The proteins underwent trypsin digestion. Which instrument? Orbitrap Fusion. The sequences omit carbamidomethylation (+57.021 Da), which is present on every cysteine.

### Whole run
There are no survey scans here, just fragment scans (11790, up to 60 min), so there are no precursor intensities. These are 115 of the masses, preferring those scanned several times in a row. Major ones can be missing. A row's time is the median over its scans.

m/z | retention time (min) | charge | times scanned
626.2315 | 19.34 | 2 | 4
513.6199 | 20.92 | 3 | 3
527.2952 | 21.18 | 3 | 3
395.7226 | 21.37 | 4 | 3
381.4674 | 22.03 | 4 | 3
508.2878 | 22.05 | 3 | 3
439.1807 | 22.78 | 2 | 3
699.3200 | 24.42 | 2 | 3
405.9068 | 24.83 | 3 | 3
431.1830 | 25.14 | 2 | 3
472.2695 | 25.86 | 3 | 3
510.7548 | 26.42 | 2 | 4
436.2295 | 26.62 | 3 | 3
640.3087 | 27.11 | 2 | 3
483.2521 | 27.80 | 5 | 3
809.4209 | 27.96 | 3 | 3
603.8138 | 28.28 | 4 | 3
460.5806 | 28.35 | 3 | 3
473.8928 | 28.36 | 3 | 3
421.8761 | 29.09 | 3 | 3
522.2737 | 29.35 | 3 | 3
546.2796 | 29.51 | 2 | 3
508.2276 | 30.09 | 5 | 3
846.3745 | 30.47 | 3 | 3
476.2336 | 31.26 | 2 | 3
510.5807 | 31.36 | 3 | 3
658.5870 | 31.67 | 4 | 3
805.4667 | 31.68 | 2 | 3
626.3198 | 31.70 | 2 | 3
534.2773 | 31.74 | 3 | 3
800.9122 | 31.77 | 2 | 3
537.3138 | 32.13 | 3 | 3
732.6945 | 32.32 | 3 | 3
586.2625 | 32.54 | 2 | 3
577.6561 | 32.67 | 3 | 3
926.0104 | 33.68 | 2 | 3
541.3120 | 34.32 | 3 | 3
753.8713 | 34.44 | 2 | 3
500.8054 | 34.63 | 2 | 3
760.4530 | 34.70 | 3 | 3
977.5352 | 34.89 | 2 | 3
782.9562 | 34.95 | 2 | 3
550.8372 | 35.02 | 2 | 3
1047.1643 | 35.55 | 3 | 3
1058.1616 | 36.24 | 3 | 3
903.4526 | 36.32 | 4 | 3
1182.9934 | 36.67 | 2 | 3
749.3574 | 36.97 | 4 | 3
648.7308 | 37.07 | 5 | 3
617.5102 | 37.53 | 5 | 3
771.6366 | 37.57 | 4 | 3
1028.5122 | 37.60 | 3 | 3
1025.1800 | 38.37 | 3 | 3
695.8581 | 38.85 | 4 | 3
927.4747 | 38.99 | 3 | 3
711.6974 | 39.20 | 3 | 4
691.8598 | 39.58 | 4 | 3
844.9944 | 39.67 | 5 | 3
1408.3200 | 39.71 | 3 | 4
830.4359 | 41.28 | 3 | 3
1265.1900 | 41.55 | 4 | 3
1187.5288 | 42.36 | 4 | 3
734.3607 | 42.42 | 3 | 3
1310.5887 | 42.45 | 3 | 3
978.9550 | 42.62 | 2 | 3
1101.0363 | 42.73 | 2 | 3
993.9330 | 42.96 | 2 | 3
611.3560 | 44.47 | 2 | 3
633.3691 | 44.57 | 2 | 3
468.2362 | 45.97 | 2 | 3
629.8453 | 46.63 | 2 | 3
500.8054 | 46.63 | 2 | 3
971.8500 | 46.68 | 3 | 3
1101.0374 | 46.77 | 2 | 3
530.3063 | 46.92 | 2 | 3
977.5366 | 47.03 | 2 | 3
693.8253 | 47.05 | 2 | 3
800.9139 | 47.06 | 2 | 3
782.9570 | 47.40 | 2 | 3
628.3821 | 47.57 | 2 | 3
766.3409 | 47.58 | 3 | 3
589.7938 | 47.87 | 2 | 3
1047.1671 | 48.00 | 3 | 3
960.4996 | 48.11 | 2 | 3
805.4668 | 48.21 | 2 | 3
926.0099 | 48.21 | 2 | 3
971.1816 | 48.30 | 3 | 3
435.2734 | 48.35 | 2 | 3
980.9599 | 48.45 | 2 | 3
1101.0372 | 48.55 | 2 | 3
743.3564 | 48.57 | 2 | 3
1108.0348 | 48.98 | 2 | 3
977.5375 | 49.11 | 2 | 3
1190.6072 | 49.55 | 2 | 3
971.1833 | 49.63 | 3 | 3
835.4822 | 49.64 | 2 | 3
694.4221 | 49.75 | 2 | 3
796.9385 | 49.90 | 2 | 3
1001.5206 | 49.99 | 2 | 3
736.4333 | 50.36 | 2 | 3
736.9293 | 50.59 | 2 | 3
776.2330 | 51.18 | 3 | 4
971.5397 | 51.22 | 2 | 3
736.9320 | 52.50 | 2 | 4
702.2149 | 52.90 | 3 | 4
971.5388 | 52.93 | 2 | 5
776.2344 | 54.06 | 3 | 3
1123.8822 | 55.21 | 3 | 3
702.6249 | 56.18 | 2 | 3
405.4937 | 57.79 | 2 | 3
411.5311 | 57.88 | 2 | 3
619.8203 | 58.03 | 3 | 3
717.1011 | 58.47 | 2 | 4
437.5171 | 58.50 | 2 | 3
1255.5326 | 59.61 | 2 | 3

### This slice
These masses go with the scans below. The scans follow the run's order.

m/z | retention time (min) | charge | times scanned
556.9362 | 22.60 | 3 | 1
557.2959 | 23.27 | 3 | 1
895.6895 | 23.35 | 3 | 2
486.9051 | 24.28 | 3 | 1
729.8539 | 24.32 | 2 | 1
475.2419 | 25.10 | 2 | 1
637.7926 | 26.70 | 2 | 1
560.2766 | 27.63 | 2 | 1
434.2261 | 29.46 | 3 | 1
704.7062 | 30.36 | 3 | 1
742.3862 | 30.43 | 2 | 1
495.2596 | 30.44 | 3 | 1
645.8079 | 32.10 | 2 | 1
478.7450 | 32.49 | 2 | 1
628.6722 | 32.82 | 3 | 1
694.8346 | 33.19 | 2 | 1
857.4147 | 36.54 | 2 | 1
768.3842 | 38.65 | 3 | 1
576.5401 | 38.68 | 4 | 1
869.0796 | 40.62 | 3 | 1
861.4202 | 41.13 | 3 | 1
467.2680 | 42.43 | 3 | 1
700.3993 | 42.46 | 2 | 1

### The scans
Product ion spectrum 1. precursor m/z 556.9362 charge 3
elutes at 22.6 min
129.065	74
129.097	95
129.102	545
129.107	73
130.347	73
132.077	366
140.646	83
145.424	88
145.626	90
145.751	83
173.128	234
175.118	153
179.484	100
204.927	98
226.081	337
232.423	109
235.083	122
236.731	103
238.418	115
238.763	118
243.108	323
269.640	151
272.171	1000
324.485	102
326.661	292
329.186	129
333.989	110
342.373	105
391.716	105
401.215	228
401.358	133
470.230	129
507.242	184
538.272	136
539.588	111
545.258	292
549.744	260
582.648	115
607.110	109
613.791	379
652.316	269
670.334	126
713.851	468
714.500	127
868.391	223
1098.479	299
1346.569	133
Suggested sequence: NQSLKTETDNHEPR, secure
Fragment matches: y1 = 175.12 | y2 = 272.17 | y3 = 401.22 | y4 = 538.27 | y4 2+ = 269.64 | y5 = 652.32 | y5 2+ = 326.66 | y7 = 868.39 | y9 = 1098.48 | y9 2+ = 549.74 | y10 2+ = 613.79 | y11 2+ = 670.33 | y12 2+ = 713.85 | b2 = 243.11 | b2-NH3 = 226.08

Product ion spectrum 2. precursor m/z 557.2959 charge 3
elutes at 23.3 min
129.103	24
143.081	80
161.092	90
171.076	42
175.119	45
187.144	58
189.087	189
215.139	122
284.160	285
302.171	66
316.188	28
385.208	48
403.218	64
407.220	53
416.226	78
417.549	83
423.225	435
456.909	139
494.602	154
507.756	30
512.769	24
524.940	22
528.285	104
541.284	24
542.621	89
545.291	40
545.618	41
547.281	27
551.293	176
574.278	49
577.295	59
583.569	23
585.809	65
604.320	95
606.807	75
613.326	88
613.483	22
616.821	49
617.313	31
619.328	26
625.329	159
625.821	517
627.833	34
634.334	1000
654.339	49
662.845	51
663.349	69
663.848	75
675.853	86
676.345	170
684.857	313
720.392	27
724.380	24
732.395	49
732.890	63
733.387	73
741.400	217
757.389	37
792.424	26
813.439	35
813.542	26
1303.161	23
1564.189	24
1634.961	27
Suggested sequence: STLTPGGSRPGSRPGSR, secure
Fragment matches: y1 = 175.12 | y4 = 416.23 | y8 = 813.44 | y8 2+ = 407.22 | y12 2+ = 585.81 | y13 2+ = 634.33 | y14 2+ = 684.86 | y14 3+ = 456.91 | y15 2+ = 741.40 | y15 3+ = 494.60 | y16 3+ = 528.29 | b2 = 189.09 | b3 = 302.17 | b4 = 403.22 | b13 2+ = 627.83 | y12-NH3 2+ = 577.30 | y13-H2O 2+ = 625.33 | y13-NH3 2+ = 625.82 | y14-H2O 2+ = 675.85 | y15-H2O 2+ = 732.40 | y15-NH3 2+ = 732.89 | b2-H2O = 171.08 | b3-H2O = 284.16 | b4-H2O = 385.21 | a2 = 161.09 | precursor-H2O 3+ = 551.29 | internal TL-CO = 187.14 | internal TL = 215.14 | internal TLT = 316.19 | y15-NH3 2+ iso1 = 733.39

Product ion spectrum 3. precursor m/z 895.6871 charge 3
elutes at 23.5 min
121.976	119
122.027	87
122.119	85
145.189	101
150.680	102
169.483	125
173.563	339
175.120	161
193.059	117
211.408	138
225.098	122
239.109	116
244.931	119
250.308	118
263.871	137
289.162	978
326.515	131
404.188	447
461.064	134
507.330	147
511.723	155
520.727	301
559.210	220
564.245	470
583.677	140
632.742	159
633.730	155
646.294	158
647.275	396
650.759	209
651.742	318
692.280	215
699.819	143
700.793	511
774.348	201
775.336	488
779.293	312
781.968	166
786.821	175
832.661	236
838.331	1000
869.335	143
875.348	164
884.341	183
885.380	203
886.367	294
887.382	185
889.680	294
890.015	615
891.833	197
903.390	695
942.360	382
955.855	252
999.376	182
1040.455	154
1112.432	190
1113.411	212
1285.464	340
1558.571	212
Suggested sequence: no reliable match
Some peaks fit a peptide that may have been co-isolated: GDDRDGYYGNGDTGDSHQQNENGGR (3+, m/z 895.36): y1 = 175.12 | y3 = 289.16 | b5 = 559.21 | y6 = 646.29 | y7 = 774.35 | b7 = 779.29 | b8 = 942.36 | b9 = 999.38 | b12 = 1285.46 | b15 = 1558.57

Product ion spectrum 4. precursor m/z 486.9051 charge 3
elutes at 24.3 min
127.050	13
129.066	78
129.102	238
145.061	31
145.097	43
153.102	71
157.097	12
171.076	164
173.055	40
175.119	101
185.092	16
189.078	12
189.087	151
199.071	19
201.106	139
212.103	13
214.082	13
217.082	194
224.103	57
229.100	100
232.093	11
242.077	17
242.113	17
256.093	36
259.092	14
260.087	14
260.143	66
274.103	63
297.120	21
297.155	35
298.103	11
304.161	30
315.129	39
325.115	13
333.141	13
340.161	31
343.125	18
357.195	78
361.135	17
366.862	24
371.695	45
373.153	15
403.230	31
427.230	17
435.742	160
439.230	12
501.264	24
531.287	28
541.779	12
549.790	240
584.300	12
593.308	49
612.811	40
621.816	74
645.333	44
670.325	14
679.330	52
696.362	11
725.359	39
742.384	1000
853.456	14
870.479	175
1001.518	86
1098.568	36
Suggested sequence: TDGSPMKPNQVER, secure
Fragment matches: y1 = 175.12 | y2 = 304.16 | y3 = 403.23 | y4 = 531.29 | y5 = 645.33 | y6 = 742.38 | y6 2+ = 371.70 | y7 = 870.48 | y7 2+ = 435.74 | y8 = 1001.52 | y8 2+ = 501.26 | y9 = 1098.57 | y9 2+ = 549.79 | y10 2+ = 593.31 | y11 2+ = 621.82 | y12 2+ = 679.33 | b2 = 217.08 | b3 = 274.10 | b4 = 361.14 | y6-NH3 = 725.36 | y7-NH3 = 853.46 | y7-NH3 2+ = 427.23 | y10-H2O 2+ = 584.30 | y11-H2O 2+ = 612.81 | y12-H2O 2+ = 670.33 | b2-H2O = 199.07 | b3-H2O = 256.09 | b4-H2O = 343.13 | a2 = 189.09 | a4 = 333.14 | internal GS-H2O = 127.05 | internal GS = 145.06 | internal SP-CO = 157.10 | internal DG = 173.06 | internal SP = 185.09 | internal PM-CO = 201.11 | internal PN = 212.10 | internal GSP-H2O = 224.10 | internal PM = 229.10 | internal DGS-H2O = 242.08 | internal GSP = 242.11 | internal DGS = 260.09 | internal MK = 260.14 | internal PNQ = 340.16 | internal PMK = 357.20 | internal GSPM = 373.15 | internal PNQV = 439.23

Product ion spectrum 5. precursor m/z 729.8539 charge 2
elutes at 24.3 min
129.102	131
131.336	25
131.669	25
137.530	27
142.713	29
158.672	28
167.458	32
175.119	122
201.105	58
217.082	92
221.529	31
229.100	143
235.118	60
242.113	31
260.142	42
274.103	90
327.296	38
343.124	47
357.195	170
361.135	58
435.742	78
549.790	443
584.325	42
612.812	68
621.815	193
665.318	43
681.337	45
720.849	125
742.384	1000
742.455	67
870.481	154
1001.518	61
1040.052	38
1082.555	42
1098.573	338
The same neutral mass as scan 4, in a different charge state and at about the same time. Recurring here: scan 4's y1, y6, y7, y7 2+, y8, y9, y9 2+ and y11 2+.
Suggested sequence: TDGSPMKPNQVER, secure
Fragment matches: y1 = 175.12 | y6 = 742.38 | y7 = 870.48 | y7 2+ = 435.74 | y8 = 1001.52 | y9 = 1098.57 | y9 2+ = 549.79 | y11 2+ = 621.82 | b2 = 217.08 | b3 = 274.10 | b4 = 361.14 | y11-H2O 2+ = 612.81 | b4-H2O = 343.12 | precursor-H2O 2+ = 720.85 | internal PM-CO = 201.11 | internal PM = 229.10 | internal GSP = 242.11 | internal MK = 260.14 | internal PMK = 357.20

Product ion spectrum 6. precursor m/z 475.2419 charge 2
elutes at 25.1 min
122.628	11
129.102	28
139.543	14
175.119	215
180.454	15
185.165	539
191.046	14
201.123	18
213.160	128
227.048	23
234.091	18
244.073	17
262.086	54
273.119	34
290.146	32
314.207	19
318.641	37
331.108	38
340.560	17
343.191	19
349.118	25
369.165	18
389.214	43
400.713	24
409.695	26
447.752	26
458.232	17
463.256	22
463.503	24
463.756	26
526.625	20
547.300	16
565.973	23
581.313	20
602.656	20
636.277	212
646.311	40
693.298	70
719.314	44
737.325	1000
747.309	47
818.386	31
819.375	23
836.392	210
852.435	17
Suggested sequence: IVTCSVDR, secure
Fragment matches: y1 = 175.12 | y2 = 290.15 | y3 = 389.21 | y5 = 636.28 | y5 2+ = 318.64 | y6 = 737.33 | y6 2+ = 369.17 | y7 = 836.39 | b2 = 213.16 | b3 = 314.21 | y2-NH3 = 273.12 | y4-H2O = 458.23 | y6-H2O = 719.31 | y7-H2O = 818.39 | y7-H2O 2+ = 409.70 | a2 = 185.17 | internal VT = 201.12 | internal TC-CO = 234.09 | internal TC-H2O = 244.07 | internal TC = 262.09 | internal TCS-H2O = 331.11 | internal TCS = 349.12

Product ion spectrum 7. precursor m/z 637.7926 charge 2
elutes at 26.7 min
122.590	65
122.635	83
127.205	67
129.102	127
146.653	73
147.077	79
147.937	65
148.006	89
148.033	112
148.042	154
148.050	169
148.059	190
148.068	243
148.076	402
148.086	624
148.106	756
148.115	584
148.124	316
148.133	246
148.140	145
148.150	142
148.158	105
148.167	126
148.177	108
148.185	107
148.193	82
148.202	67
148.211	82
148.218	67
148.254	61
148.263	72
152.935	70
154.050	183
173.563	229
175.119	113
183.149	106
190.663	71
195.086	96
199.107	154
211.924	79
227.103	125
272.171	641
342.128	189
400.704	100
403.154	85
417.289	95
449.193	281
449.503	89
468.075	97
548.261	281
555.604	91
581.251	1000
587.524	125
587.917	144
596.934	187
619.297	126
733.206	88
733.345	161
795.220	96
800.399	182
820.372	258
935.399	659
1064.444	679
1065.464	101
Suggested sequence: LPEDSNAVCGGR, secure
Fragment matches: y1 = 175.12 | y4 = 449.19 | y5 = 548.26 | y6 = 619.30 | y7 = 733.35 | y8 = 820.37 | y9 = 935.40 | y10 = 1064.44 | y11 2+ = 581.25 | a2 = 183.15 | internal PED = 342.13

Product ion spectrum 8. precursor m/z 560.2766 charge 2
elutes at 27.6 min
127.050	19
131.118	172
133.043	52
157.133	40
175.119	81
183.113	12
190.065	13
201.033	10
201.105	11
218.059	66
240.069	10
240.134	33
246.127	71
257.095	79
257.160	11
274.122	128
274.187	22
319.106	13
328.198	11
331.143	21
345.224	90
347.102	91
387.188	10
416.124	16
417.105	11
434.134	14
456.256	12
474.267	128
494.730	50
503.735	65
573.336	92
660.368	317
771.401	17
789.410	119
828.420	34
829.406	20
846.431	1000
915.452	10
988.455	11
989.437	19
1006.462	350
Suggested sequence: ICGESVEAVR, secure
Fragment matches: y1 = 175.12 | y2 = 274.19 | y3 = 345.22 | y4 = 474.27 | y5 = 573.34 | y6 = 660.37 | y7 = 789.41 | y8 = 846.43 | y9 = 1006.46 | y9 2+ = 503.74 | b2 = 274.12 | b3 = 331.14 | y2-NH3 = 257.16 | y3-NH3 = 328.20 | y4-H2O = 456.26 | y7-H2O = 771.40 | y8-H2O = 828.42 | y8-NH3 = 829.41 | y9-H2O = 988.46 | y9-NH3 = 989.44 | y9-H2O 2+ = 494.73 | a2 = 246.13 | internal CG-CO = 190.07 | internal CG = 218.06 | internal CGE = 347.10 | internal SVEA = 387.19 | internal CGES = 434.13 | imm. C(cam) = 133.04

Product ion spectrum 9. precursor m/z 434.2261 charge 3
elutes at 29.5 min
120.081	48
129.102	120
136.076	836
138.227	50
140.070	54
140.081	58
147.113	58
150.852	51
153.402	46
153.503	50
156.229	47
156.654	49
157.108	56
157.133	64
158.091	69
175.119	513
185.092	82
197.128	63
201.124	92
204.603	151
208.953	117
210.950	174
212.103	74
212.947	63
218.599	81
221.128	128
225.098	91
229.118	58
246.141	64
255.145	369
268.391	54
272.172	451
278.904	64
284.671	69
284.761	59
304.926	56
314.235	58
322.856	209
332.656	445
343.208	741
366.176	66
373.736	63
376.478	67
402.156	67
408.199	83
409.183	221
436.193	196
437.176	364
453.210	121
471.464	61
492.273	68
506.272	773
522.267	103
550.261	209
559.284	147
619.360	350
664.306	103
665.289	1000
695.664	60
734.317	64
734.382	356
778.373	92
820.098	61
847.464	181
Suggested sequence: QTSHLDLYAPR, secure
Fragment matches: y1 = 175.12 | y2 = 272.17 | y3 = 343.21 | y4 = 506.27 | y5 = 619.36 | y6 = 734.38 | y7 = 847.46 | y1-H2O = 157.11 | y1-NH3 = 158.09 | y2-NH3 = 255.15 | b2-H2O = 212.10 | b4-H2O = 436.19 | b4-NH3 = 437.18 | b4-H2O 2+ = 218.60 | b5-NH3 = 550.26 | b6-H2O = 664.31 | b6-NH3 = 665.29 | b6-H2O 2+ = 332.66 | b7-NH3 = 778.37 | internal LD-CO = 201.12 | internal SH = 225.10 | internal LD = 229.12 | internal HLD = 366.18 | internal SHLD = 453.21 | imm. Y = 136.08

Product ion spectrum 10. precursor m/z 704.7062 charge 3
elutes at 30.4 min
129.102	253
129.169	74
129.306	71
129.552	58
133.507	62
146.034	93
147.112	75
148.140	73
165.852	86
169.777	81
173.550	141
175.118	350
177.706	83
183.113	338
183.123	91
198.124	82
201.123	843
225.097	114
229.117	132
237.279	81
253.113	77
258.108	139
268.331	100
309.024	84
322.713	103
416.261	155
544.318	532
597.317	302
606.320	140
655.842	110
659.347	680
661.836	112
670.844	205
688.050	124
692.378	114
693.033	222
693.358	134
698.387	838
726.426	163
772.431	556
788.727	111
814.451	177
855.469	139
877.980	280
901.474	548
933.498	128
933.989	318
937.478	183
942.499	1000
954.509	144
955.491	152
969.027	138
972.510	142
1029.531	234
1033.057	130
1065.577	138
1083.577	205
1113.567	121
Suggested sequence: EVEQLRAEKQEIDQQLR, secure
Fragment matches: y1 = 175.12 | y3 = 416.26 | y4 = 544.32 | y5 = 659.35 | y6 = 772.43 | y7 = 901.47 | y8 = 1029.53 | y14 2+ = 877.98 | y15 2+ = 942.50 | b2 = 229.12 | b8 = 955.49 | b9 = 1083.58 | b10 2+ = 606.32 | b11 2+ = 670.84 | y15-H2O 2+ = 933.50 | y15-NH3 2+ = 933.99 | b8-H2O = 937.48 | b9-H2O = 1065.58 | b10-H2O 2+ = 597.32 | b11-H2O 2+ = 661.84 | a2 = 201.12 | internal EQ = 258.11

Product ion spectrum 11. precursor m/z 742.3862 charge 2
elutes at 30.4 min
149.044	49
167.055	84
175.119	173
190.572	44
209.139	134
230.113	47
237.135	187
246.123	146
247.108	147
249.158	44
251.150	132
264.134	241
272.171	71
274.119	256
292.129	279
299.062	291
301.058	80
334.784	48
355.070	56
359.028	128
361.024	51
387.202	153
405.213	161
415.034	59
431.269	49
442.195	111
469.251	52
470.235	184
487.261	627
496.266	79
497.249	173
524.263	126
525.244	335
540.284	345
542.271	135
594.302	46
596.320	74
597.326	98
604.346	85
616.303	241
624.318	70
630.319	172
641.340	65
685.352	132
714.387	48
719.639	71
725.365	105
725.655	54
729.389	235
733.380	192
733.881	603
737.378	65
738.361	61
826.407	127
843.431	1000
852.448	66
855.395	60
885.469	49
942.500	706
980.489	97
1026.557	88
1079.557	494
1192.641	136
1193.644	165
Suggested sequence: QYIHVNIEPTNR, secure
Fragment matches: y1 = 175.12 | y4 = 487.26 | y5 = 616.30 | y6 = 729.39 | y7 = 843.43 | y8 = 942.50 | y9 = 1079.56 | y9 2+ = 540.28 | y10 = 1192.64 | b2 = 292.13 | b3 = 405.21 | b4 = 542.27 | b5 = 641.34 | y4-H2O = 469.25 | y4-NH3 = 470.24 | y7-NH3 = 826.41 | b2-H2O = 274.12 | b3-H2O = 387.20 | b4-H2O = 524.26 | b4-NH3 = 525.24 | b5-NH3 = 624.32 | b6-H2O = 737.38 | b6-NH3 = 738.36 | b8-NH3 = 980.49 | a2 = 264.13 | precursor-H2O 2+ = 733.38 | internal HV-CO = 209.14 | internal HV = 237.14 | internal IH = 251.15 | internal EPTN = 442.20 | y10 iso1 = 1193.64

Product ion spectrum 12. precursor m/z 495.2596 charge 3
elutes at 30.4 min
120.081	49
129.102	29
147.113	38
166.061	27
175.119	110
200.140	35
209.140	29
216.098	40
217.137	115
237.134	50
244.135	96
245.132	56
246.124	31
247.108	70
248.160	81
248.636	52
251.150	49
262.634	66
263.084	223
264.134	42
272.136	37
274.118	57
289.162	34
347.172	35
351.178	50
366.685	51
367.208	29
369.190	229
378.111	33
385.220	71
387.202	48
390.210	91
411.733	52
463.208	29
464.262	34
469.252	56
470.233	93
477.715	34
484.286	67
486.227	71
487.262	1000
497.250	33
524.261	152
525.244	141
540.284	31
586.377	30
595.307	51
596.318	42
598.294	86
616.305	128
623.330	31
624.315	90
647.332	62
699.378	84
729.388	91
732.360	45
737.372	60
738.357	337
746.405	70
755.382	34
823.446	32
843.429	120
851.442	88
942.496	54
The same neutral mass as scan 11, in a different charge state and at about the same time. The peaks in common include scan 11's y1, y4, y5, y6, y7, y8 and y9 2+.
Suggested sequence: QYIHVNIEPTNR, secure
Fragment matches: y1 = 175.12 | y2 = 289.16 | y3 = 390.21 | y4 = 487.26 | y4 2+ = 244.14 | y5 = 616.31 | y6 = 729.39 | y7 = 843.43 | y8 = 942.50 | y9 2+ = 540.28 | b6 = 755.38 | y2-NH3 = 272.14 | y4-H2O = 469.25 | y4-NH3 = 470.23 | y5-H2O = 598.29 | b2-H2O = 274.12 | b3-H2O = 387.20 | b4-H2O = 524.26 | b4-NH3 = 525.24 | b4-H2O 2+ = 262.63 | b5-H2O = 623.33 | b5-NH3 = 624.32 | b6-H2O = 737.37 | b6-NH3 = 738.36 | b6-H2O 2+ = 369.19 | b7-NH3 = 851.44 | a2 = 264.13 | internal HV-CO = 209.14 | internal TN = 216.10 | internal HV = 237.13 | internal IH = 251.15 | internal HVN = 351.18 | internal IHVN = 464.26

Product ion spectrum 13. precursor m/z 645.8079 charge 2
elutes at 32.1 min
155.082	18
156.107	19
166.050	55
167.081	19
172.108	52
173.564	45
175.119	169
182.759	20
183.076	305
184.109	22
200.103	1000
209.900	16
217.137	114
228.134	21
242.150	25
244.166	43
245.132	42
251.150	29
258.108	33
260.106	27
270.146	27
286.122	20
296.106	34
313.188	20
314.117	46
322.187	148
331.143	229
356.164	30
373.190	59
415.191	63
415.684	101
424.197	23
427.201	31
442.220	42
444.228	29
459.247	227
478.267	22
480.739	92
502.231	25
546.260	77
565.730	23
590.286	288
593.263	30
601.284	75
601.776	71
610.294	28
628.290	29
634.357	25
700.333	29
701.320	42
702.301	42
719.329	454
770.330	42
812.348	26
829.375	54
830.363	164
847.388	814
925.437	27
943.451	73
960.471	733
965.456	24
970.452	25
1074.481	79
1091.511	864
Suggested sequence: AQMLQEMHFR, secure
Fragment matches: y1 = 175.12 | y2 = 322.19 | y3 = 459.25 | y4 = 590.29 | y5 = 719.33 | y6 = 847.39 | y6 2+ = 424.20 | y7 = 960.47 | y7 2+ = 480.74 | y8 = 1091.51 | y8 2+ = 546.26 | y9 2+ = 610.29 | b2 = 200.10 | b3 = 331.14 | b4 = 444.23 | y3-NH3 = 442.22 | y5-NH3 = 702.30 | y6-H2O = 829.38 | y6-NH3 = 830.36 | y6-H2O 2+ = 415.19 | y6-NH3 2+ = 415.68 | y7-NH3 = 943.45 | y8-NH3 = 1074.48 | y9-H2O 2+ = 601.28 | y9-NH3 2+ = 601.78 | b2-NH3 = 183.08 | b3-NH3 = 314.12 | b4-NH3 = 427.20 | a2 = 172.11 | internal ML-CO = 217.14 | internal LQ = 242.15 | internal ML = 245.13 | internal QE = 258.11 | internal QM = 260.11 | internal QML = 373.19 | internal MLQE = 502.23

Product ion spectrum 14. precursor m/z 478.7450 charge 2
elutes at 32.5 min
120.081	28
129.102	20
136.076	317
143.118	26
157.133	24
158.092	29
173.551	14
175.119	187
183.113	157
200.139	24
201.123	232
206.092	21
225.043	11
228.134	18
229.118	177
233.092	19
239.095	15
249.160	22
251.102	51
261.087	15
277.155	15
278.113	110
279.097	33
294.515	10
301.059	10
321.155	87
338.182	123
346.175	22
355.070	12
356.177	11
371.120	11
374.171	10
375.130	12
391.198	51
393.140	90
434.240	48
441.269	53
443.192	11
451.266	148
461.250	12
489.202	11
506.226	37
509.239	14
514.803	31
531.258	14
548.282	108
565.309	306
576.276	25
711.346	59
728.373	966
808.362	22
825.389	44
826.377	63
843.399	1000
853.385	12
Suggested sequence: IDYNLYR, secure
Fragment matches: y1 = 175.12 | y2 = 338.18 | y3 = 451.27 | y4 = 565.31 | y5 = 728.37 | y6 = 843.40 | b2 = 229.12 | b4 = 506.23 | y1-NH3 = 158.09 | y2-NH3 = 321.16 | y3-NH3 = 434.24 | y4-NH3 = 548.28 | y5-NH3 = 711.35 | y5-NH3 2+ = 356.18 | y6-H2O = 825.39 | y6-NH3 = 826.38 | b3-H2O = 374.17 | b4-NH3 = 489.20 | a2 = 201.12 | internal NL-CO = 200.14 | internal NL = 228.13 | internal LY-CO = 249.16 | internal DY-CO = 251.10 | internal LY = 277.16 | internal YN = 278.11 | internal DY = 279.10 | internal YNL = 391.20 | internal DYN = 393.14 | imm. Y = 136.08

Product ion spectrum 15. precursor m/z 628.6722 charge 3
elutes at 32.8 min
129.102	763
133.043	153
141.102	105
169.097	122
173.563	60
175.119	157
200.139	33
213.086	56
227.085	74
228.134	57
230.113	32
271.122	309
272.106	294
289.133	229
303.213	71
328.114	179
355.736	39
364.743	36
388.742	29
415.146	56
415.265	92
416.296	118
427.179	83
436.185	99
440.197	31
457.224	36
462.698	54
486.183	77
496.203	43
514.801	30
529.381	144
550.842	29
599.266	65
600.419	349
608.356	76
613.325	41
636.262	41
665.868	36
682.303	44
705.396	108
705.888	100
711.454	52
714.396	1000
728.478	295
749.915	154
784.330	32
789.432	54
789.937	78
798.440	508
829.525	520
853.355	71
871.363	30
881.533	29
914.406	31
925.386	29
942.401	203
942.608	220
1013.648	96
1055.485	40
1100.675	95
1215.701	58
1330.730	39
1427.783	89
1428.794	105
Suggested sequence: CKPAPDDSALTQALLKR, probable
Fragment matches: y1 = 175.12 | y2 = 303.21 | y3 = 416.30 | y4 = 529.38 | y5 = 600.42 | y6 = 728.48 | y6 2+ = 364.74 | y7 = 829.53 | y7 2+ = 415.27 | y8 = 942.61 | y9 = 1013.65 | y10 = 1100.68 | y10 2+ = 550.84 | y11 = 1215.70 | y11 2+ = 608.36 | y12 = 1330.73 | y12 2+ = 665.87 | y13 = 1427.78 | y13 2+ = 714.40 | y14 2+ = 749.92 | y15 2+ = 798.44 | b2 = 289.13 | b4 = 457.22 | b7 = 784.33 | b8 = 871.36 | b8 2+ = 436.19 | b9 = 942.40 | b10 = 1055.49 | y3-NH3 2+ = 200.14 | y6-NH3 = 711.45 | y13-H2O 2+ = 705.40 | y13-NH3 2+ = 705.89 | y15-H2O 2+ = 789.43 | b2-H2O = 271.12 | b2-NH3 = 272.11 | b4-NH3 = 440.20 | b8-H2O = 853.36 | b8-H2O 2+ = 427.18 | b9-H2O 2+ = 462.70 | a1 = 133.04 | a9 = 914.41 | internal PA-CO = 141.10 | internal PA = 169.10 | internal PD = 213.09 | internal TQ = 230.11 | internal PDD = 328.11 | internal PDDS = 415.15 | internal PDDSA = 486.18 | internal PAPDD = 496.20 | internal PDDSAL = 599.27 | y15-H2O 2+ iso1 = 789.94 | y13 iso1 = 1428.79

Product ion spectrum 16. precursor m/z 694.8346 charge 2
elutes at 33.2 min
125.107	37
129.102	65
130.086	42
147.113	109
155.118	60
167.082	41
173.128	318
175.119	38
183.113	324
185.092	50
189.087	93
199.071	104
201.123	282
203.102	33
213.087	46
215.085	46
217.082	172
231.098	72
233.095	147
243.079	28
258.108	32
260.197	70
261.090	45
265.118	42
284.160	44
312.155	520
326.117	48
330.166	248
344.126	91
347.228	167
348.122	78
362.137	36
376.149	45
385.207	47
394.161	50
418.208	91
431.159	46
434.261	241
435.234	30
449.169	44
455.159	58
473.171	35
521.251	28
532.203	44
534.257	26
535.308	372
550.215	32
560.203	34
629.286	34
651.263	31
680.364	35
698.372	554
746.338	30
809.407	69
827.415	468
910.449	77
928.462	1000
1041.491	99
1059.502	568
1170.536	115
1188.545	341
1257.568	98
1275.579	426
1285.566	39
Suggested sequence: LSEMTEYTSSLK, secure
Fragment matches: y1 = 147.11 | y2 = 260.20 | y3 = 347.23 | y4 = 434.26 | y5 = 535.31 | y6 = 698.37 | y7 = 827.42 | y8 = 928.46 | y9 = 1059.50 | y10 = 1188.55 | y11 = 1275.58 | b2 = 201.12 | b3 = 330.17 | y1-H2O = 129.10 | y1-NH3 = 130.09 | y6-H2O = 680.36 | y7-H2O = 809.41 | y8-H2O = 910.45 | y9-H2O = 1041.49 | y9-H2O 2+ = 521.25 | y10-H2O = 1170.54 | y11-H2O = 1257.57 | y11-H2O 2+ = 629.29 | b2-H2O = 183.11 | b3-H2O = 312.16 | a2 = 173.13 | internal TS = 189.09 | internal SE-H2O = 199.07 | internal TE-CO = 203.10 | internal TE-H2O = 213.09 | internal MT-H2O = 215.09 | internal SE = 217.08 | internal TE = 231.10 | internal MT = 233.10 | internal EM-H2O = 243.08 | internal EM = 261.09 | internal YT = 265.12 | internal EMT-H2O = 344.13 | internal SEM = 348.12 | internal EMT = 362.14 | internal TEY-H2O = 376.15 | internal TEY = 394.16 | internal SEMT = 449.17

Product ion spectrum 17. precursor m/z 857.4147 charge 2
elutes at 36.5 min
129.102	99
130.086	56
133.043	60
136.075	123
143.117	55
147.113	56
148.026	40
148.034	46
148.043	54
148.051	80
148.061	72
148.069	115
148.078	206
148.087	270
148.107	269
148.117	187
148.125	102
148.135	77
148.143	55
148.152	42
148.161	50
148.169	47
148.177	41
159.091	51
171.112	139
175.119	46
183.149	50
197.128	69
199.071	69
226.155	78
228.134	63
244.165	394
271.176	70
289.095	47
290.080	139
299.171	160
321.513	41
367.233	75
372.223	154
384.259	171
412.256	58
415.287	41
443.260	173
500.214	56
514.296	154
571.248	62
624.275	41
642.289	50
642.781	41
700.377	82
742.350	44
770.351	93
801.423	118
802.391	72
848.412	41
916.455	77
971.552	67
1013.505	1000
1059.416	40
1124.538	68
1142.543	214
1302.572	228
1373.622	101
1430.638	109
Suggested sequence: LGLGACEPDTWAAGAPK, secure
Fragment matches: y1 = 147.11 | y2 = 244.17 | y4 = 372.22 | y5 = 443.26 | y6 = 514.30 | y7 = 700.38 | y8 = 801.42 | y9 = 916.46 | y10 = 1013.51 | y11 = 1142.54 | y12 = 1302.57 | y13 = 1373.62 | y14 = 1430.64 | b2 = 171.11 | b5 = 412.26 | y1-H2O = 129.10 | y1-NH3 = 130.09 | y2-H2O = 226.16 | y11-H2O = 1124.54 | y12-H2O 2+ = 642.78 | a2 = 143.12 | a5 = 384.26 | precursor-H2O 2+ = 848.41 | internal GLG = 228.13 | internal GAC = 289.10 | internal CE = 290.08 | internal GLGA = 299.17 | internal PDTW = 500.21 | internal PDTWA = 571.25 | internal PDTWAA = 642.29 | imm. C(cam) = 133.04 | imm. W = 159.09

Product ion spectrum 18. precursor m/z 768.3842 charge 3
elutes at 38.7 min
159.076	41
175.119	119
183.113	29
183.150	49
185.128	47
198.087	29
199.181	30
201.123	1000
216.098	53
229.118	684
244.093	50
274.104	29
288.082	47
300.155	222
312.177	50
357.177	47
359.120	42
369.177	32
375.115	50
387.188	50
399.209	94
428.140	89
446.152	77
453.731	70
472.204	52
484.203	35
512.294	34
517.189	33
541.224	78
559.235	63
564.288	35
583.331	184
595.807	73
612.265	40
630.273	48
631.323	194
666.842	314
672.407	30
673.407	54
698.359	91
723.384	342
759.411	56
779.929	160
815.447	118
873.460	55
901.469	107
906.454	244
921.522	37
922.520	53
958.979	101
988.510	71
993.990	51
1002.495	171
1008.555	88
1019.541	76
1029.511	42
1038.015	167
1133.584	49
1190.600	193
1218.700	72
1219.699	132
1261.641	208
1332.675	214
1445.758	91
Suggested sequence: DLASDGDALLAAGNLHADALSHR, secure
Fragment matches: y1 = 175.12 | y2 = 312.18 | y3 = 399.21 | y4 = 512.29 | y5 = 583.33 | y6 = 698.36 | y8 = 906.45 | y8 2+ = 453.73 | y9 = 1019.54 | y10 = 1133.58 | y11 = 1190.60 | y11 2+ = 595.81 | y12 = 1261.64 | y12 2+ = 631.32 | y13 = 1332.68 | y13 2+ = 666.84 | y14 = 1445.76 | y14 2+ = 723.38 | y15 2+ = 779.93 | y16 2+ = 815.45 | y18 2+ = 901.47 | y19 2+ = 958.98 | y20 2+ = 1002.50 | y21 2+ = 1038.02 | b2 = 229.12 | b3 = 300.16 | b4 = 387.19 | b6 = 559.24 | y20-NH3 2+ = 993.99 | y21-NH3 2+ = 1029.51 | b4-H2O = 369.18 | b5-H2O = 484.20 | b6-H2O = 541.22 | a2 = 201.12 | internal AS = 159.08 | internal LA = 185.13 | internal GDA = 244.09 | internal ASD = 274.10 | internal DGD = 288.08 | internal GDAL = 357.18 | internal DGDA = 359.12 | internal SDGD = 375.12

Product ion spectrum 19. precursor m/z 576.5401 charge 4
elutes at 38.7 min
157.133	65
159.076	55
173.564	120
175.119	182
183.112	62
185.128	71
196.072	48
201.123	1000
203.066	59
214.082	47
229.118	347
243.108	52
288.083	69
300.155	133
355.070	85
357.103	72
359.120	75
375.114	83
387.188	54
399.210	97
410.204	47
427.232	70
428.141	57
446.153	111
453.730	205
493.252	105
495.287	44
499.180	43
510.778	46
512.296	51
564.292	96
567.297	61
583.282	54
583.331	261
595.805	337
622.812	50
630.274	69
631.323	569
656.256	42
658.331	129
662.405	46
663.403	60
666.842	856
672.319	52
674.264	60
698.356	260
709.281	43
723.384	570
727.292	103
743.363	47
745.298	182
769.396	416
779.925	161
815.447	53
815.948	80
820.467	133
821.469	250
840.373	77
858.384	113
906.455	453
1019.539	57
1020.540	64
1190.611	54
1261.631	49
The same neutral mass as scan 18, in a different charge state and at about the same time. The peaks in common include scan 18's y11, y11 2+, y12, y12 2+, y13 2+, y14 2+, y15 2+ and y16 2+.
Suggested sequence: DLASDGDALLAAGNLHADALSHR, secure
Fragment matches: y1 = 175.12 | y3 = 399.21 | y4 = 512.30 | y5 = 583.33 | y6 = 698.36 | y7 = 769.40 | y8 = 906.46 | y8 2+ = 453.73 | y9 = 1019.54 | y10 2+ = 567.30 | y11 = 1190.61 | y11 2+ = 595.81 | y12 = 1261.63 | y12 2+ = 631.32 | y13 2+ = 666.84 | y14 2+ = 723.38 | y15 2+ = 779.93 | y16 2+ = 815.45 | b2 = 229.12 | b3 = 300.16 | b4 = 387.19 | b7 = 674.26 | b8 = 745.30 | b9 = 858.38 | y12-NH3 2+ = 622.81 | y13-NH3 2+ = 658.33 | b7-H2O = 656.26 | b8-H2O = 727.29 | b9-H2O = 840.37 | a2 = 201.12 | internal LA-CO = 157.13 | internal AS = 159.08 | internal LA = 185.13 | internal SD = 203.07 | internal AGN = 243.11 | internal DGD = 288.08 | internal DGDA = 359.12 | internal SDGD = 375.11 | y16 2+ iso1 = 815.95 | y9 iso1 = 1020.54

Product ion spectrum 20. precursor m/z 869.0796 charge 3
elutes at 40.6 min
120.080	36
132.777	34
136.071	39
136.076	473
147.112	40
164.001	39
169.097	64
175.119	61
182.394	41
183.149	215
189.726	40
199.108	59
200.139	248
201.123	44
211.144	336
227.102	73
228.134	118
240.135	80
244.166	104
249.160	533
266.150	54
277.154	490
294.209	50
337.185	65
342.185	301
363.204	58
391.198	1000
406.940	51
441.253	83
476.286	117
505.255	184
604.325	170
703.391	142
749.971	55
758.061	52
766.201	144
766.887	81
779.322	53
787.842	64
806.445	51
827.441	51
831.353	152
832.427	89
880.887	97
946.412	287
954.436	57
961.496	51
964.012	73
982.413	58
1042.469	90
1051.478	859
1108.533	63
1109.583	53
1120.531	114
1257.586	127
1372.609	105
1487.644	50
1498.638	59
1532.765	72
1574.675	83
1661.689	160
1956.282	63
Suggested sequence: YLNIPIMVSSDDHCQEVVGLCR, secure
Fragment matches: y1 = 175.12 | y4 = 505.26 | y5 = 604.33 | y6 = 703.39 | y7 = 832.43 | y9 = 1120.53 | y10 = 1257.59 | y11 = 1372.61 | y12 = 1487.64 | y13 = 1574.68 | y13 2+ = 787.84 | y14 = 1661.69 | y14 2+ = 831.35 | y15 2+ = 880.89 | y16 2+ = 946.41 | y18 2+ = 1051.48 | b2 = 277.15 | b3 = 391.20 | y13-NH3 2+ = 779.32 | b7-H2O = 827.44 | b18-NH3 2+ = 1042.47 | a2 = 249.16 | a3 = 363.20 | internal IP-CO = 183.15 | internal LN-CO = 200.14 | internal IP = 211.14 | internal LN = 228.13 | internal PIM = 342.19 | internal PIMV = 441.25 | imm. Y = 136.08

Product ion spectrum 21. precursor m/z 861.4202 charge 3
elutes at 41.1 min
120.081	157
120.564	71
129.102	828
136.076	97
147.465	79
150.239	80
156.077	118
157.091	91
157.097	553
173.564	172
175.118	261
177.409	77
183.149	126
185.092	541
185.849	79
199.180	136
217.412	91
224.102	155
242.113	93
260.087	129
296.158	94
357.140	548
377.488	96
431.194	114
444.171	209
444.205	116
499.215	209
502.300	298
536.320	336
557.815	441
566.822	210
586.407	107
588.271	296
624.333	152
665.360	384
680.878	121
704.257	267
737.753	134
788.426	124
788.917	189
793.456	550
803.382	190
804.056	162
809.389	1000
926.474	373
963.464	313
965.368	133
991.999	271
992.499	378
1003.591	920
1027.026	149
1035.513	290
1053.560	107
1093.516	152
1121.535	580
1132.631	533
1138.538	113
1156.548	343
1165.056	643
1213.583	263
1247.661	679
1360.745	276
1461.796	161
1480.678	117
Suggested sequence: GVPSGDSMEFNTLDEPIKETFLR, secure
Fragment matches: y1 = 175.12 | y4 = 536.32 | y5 = 665.36 | y6 = 793.46 | y8 = 1003.59 | y8 2+ = 502.30 | y9 = 1132.63 | y9 2+ = 566.82 | y10 = 1247.66 | y10 2+ = 624.33 | y11 = 1360.75 | y11 2+ = 680.88 | y12 = 1461.80 | y13 2+ = 788.43 | y15 2+ = 926.47 | y16 2+ = 992.00 | y17 2+ = 1035.51 | y19 2+ = 1121.54 | y20 2+ = 1165.06 | y21 2+ = 1213.58 | y21 3+ = 809.39 | b2 = 157.10 | y9-H2O 2+ = 557.82 | y20-NH3 2+ = 1156.55 | a2 = 129.10 | internal PS = 185.09 | internal PSG-H2O = 224.10 | internal PSG = 242.11 | internal SGD = 260.09 | internal PSGD = 357.14 | internal PSGDS = 444.17 | internal NTLD = 444.21 | imm. F = 120.08 | y16 2+ iso1 = 992.50

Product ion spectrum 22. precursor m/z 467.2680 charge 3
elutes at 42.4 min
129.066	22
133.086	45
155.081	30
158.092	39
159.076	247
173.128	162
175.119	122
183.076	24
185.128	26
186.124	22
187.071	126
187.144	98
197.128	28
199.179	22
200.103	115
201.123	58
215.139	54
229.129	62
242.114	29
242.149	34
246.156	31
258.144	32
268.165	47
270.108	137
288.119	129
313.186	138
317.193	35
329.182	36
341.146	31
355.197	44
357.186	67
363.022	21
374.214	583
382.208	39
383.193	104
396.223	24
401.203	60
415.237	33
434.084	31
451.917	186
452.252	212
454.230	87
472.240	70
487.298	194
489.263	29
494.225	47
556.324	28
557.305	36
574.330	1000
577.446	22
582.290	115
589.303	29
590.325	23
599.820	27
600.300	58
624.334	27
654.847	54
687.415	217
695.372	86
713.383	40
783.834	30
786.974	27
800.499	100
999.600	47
Suggested sequence: DATIAQLISLGAAR, secure
Fragment matches: y1 = 175.12 | y2 = 246.16 | y3 = 317.19 | y4 = 374.21 | y5 = 487.30 | y6 = 574.33 | y7 = 687.42 | y8 = 800.50 | y10 = 999.60 | b2 = 187.07 | b3 = 288.12 | b4 = 401.20 | b5 = 472.24 | b6 = 600.30 | b7 = 713.38 | y1-NH3 = 158.09 | y2-NH3 = 229.13 | y4-NH3 = 357.19 | y6-H2O = 556.32 | y6-NH3 = 557.31 | b3-H2O = 270.11 | b4-H2O = 383.19 | b5-H2O = 454.23 | b6-H2O = 582.29 | b7-H2O = 695.37 | a2 = 159.08 | internal GA = 129.07 | internal IS-CO = 173.13 | internal IA = 185.13 | internal TI-CO = 187.14 | internal TI-H2O = 197.13 | internal AQ = 200.10 | internal IS = 201.12 | internal TI = 215.14 | internal QL = 242.15 | internal SLG = 258.14 | internal IAQ = 313.19 | internal SLGA = 329.18

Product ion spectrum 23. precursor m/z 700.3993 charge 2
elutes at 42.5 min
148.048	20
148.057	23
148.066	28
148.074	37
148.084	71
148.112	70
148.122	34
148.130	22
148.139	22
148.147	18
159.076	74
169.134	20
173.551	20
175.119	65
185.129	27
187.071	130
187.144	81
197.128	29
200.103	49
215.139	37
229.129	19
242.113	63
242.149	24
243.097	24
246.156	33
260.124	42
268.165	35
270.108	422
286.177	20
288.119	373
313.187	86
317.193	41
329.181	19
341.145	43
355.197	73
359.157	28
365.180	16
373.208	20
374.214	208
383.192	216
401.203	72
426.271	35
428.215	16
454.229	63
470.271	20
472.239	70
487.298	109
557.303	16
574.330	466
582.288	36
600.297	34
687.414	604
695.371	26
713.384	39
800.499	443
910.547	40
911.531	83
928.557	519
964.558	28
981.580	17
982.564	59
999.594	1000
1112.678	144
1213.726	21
Same neutral mass as scan 22, at another charge and at about the same time. Shared peaks include scan 22's y2, y3, y4, y5, y6, y7, y8 and y10.
Suggested sequence: DATIAQLISLGAAR, secure
Fragment matches: y1 = 175.12 | y2 = 246.16 | y3 = 317.19 | y4 = 374.21 | y5 = 487.30 | y6 = 574.33 | y7 = 687.41 | y8 = 800.50 | y9 = 928.56 | y10 = 999.59 | y11 = 1112.68 | y12 = 1213.73 | b2 = 187.07 | b3 = 288.12 | b4 = 401.20 | b5 = 472.24 | b6 = 600.30 | b7 = 713.38 | y2-NH3 = 229.13 | y5-NH3 = 470.27 | y6-NH3 = 557.30 | y9-H2O = 910.55 | y9-NH3 = 911.53 | y10-H2O = 981.58 | y10-NH3 = 982.56 | b3-H2O = 270.11 | b4-H2O = 383.19 | b5-H2O = 454.23 | b6-H2O = 582.29 | b7-H2O = 695.37 | a2 = 159.08 | a3 = 260.12 | a4 = 373.21 | internal IA = 185.13 | internal TI-CO = 187.14 | internal TI-H2O = 197.13 | internal AQ = 200.10 | internal TI = 215.14 | internal QL = 242.15 | internal ATI-H2O = 268.17 | internal ATI = 286.18 | internal IAQ = 313.19 | internal SLGA = 329.18 | internal IAQL = 426.27

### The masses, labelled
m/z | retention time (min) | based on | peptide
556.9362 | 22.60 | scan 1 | NQSLKTETDNHEPR
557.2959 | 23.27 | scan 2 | STLTPGGSRPGSRPGSR
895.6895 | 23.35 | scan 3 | unlabelled
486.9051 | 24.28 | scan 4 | TDGSPMKPNQVER
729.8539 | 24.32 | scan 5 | TDGSPMKPNQVER
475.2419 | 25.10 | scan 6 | IVTCSVDR
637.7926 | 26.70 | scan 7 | LPEDSNAVCGGR
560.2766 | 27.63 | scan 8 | ICGESVEAVR
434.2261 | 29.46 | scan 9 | QTSHLDLYAPR
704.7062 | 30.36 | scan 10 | EVEQLRAEKQEIDQQLR
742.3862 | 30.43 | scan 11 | QYIHVNIEPTNR
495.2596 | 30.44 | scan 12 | QYIHVNIEPTNR
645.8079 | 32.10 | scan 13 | AQMLQEMHFR
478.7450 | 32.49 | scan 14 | IDYNLYR
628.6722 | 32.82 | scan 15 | CKPAPDDSALTQALLKR
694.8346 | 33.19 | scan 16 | LSEMTEYTSSLK
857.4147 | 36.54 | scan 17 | LGLGACEPDTWAAGAPK
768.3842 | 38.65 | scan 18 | DLASDGDALLAAGNLHADALSHR
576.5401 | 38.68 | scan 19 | DLASDGDALLAAGNLHADALSHR
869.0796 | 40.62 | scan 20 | YLNIPIMVSSDDHCQEVVGLCR
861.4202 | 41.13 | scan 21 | GVPSGDSMEFNTLDEPIKETFLR
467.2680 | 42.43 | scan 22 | DATIAQLISLGAAR
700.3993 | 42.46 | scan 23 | DATIAQLISLGAAR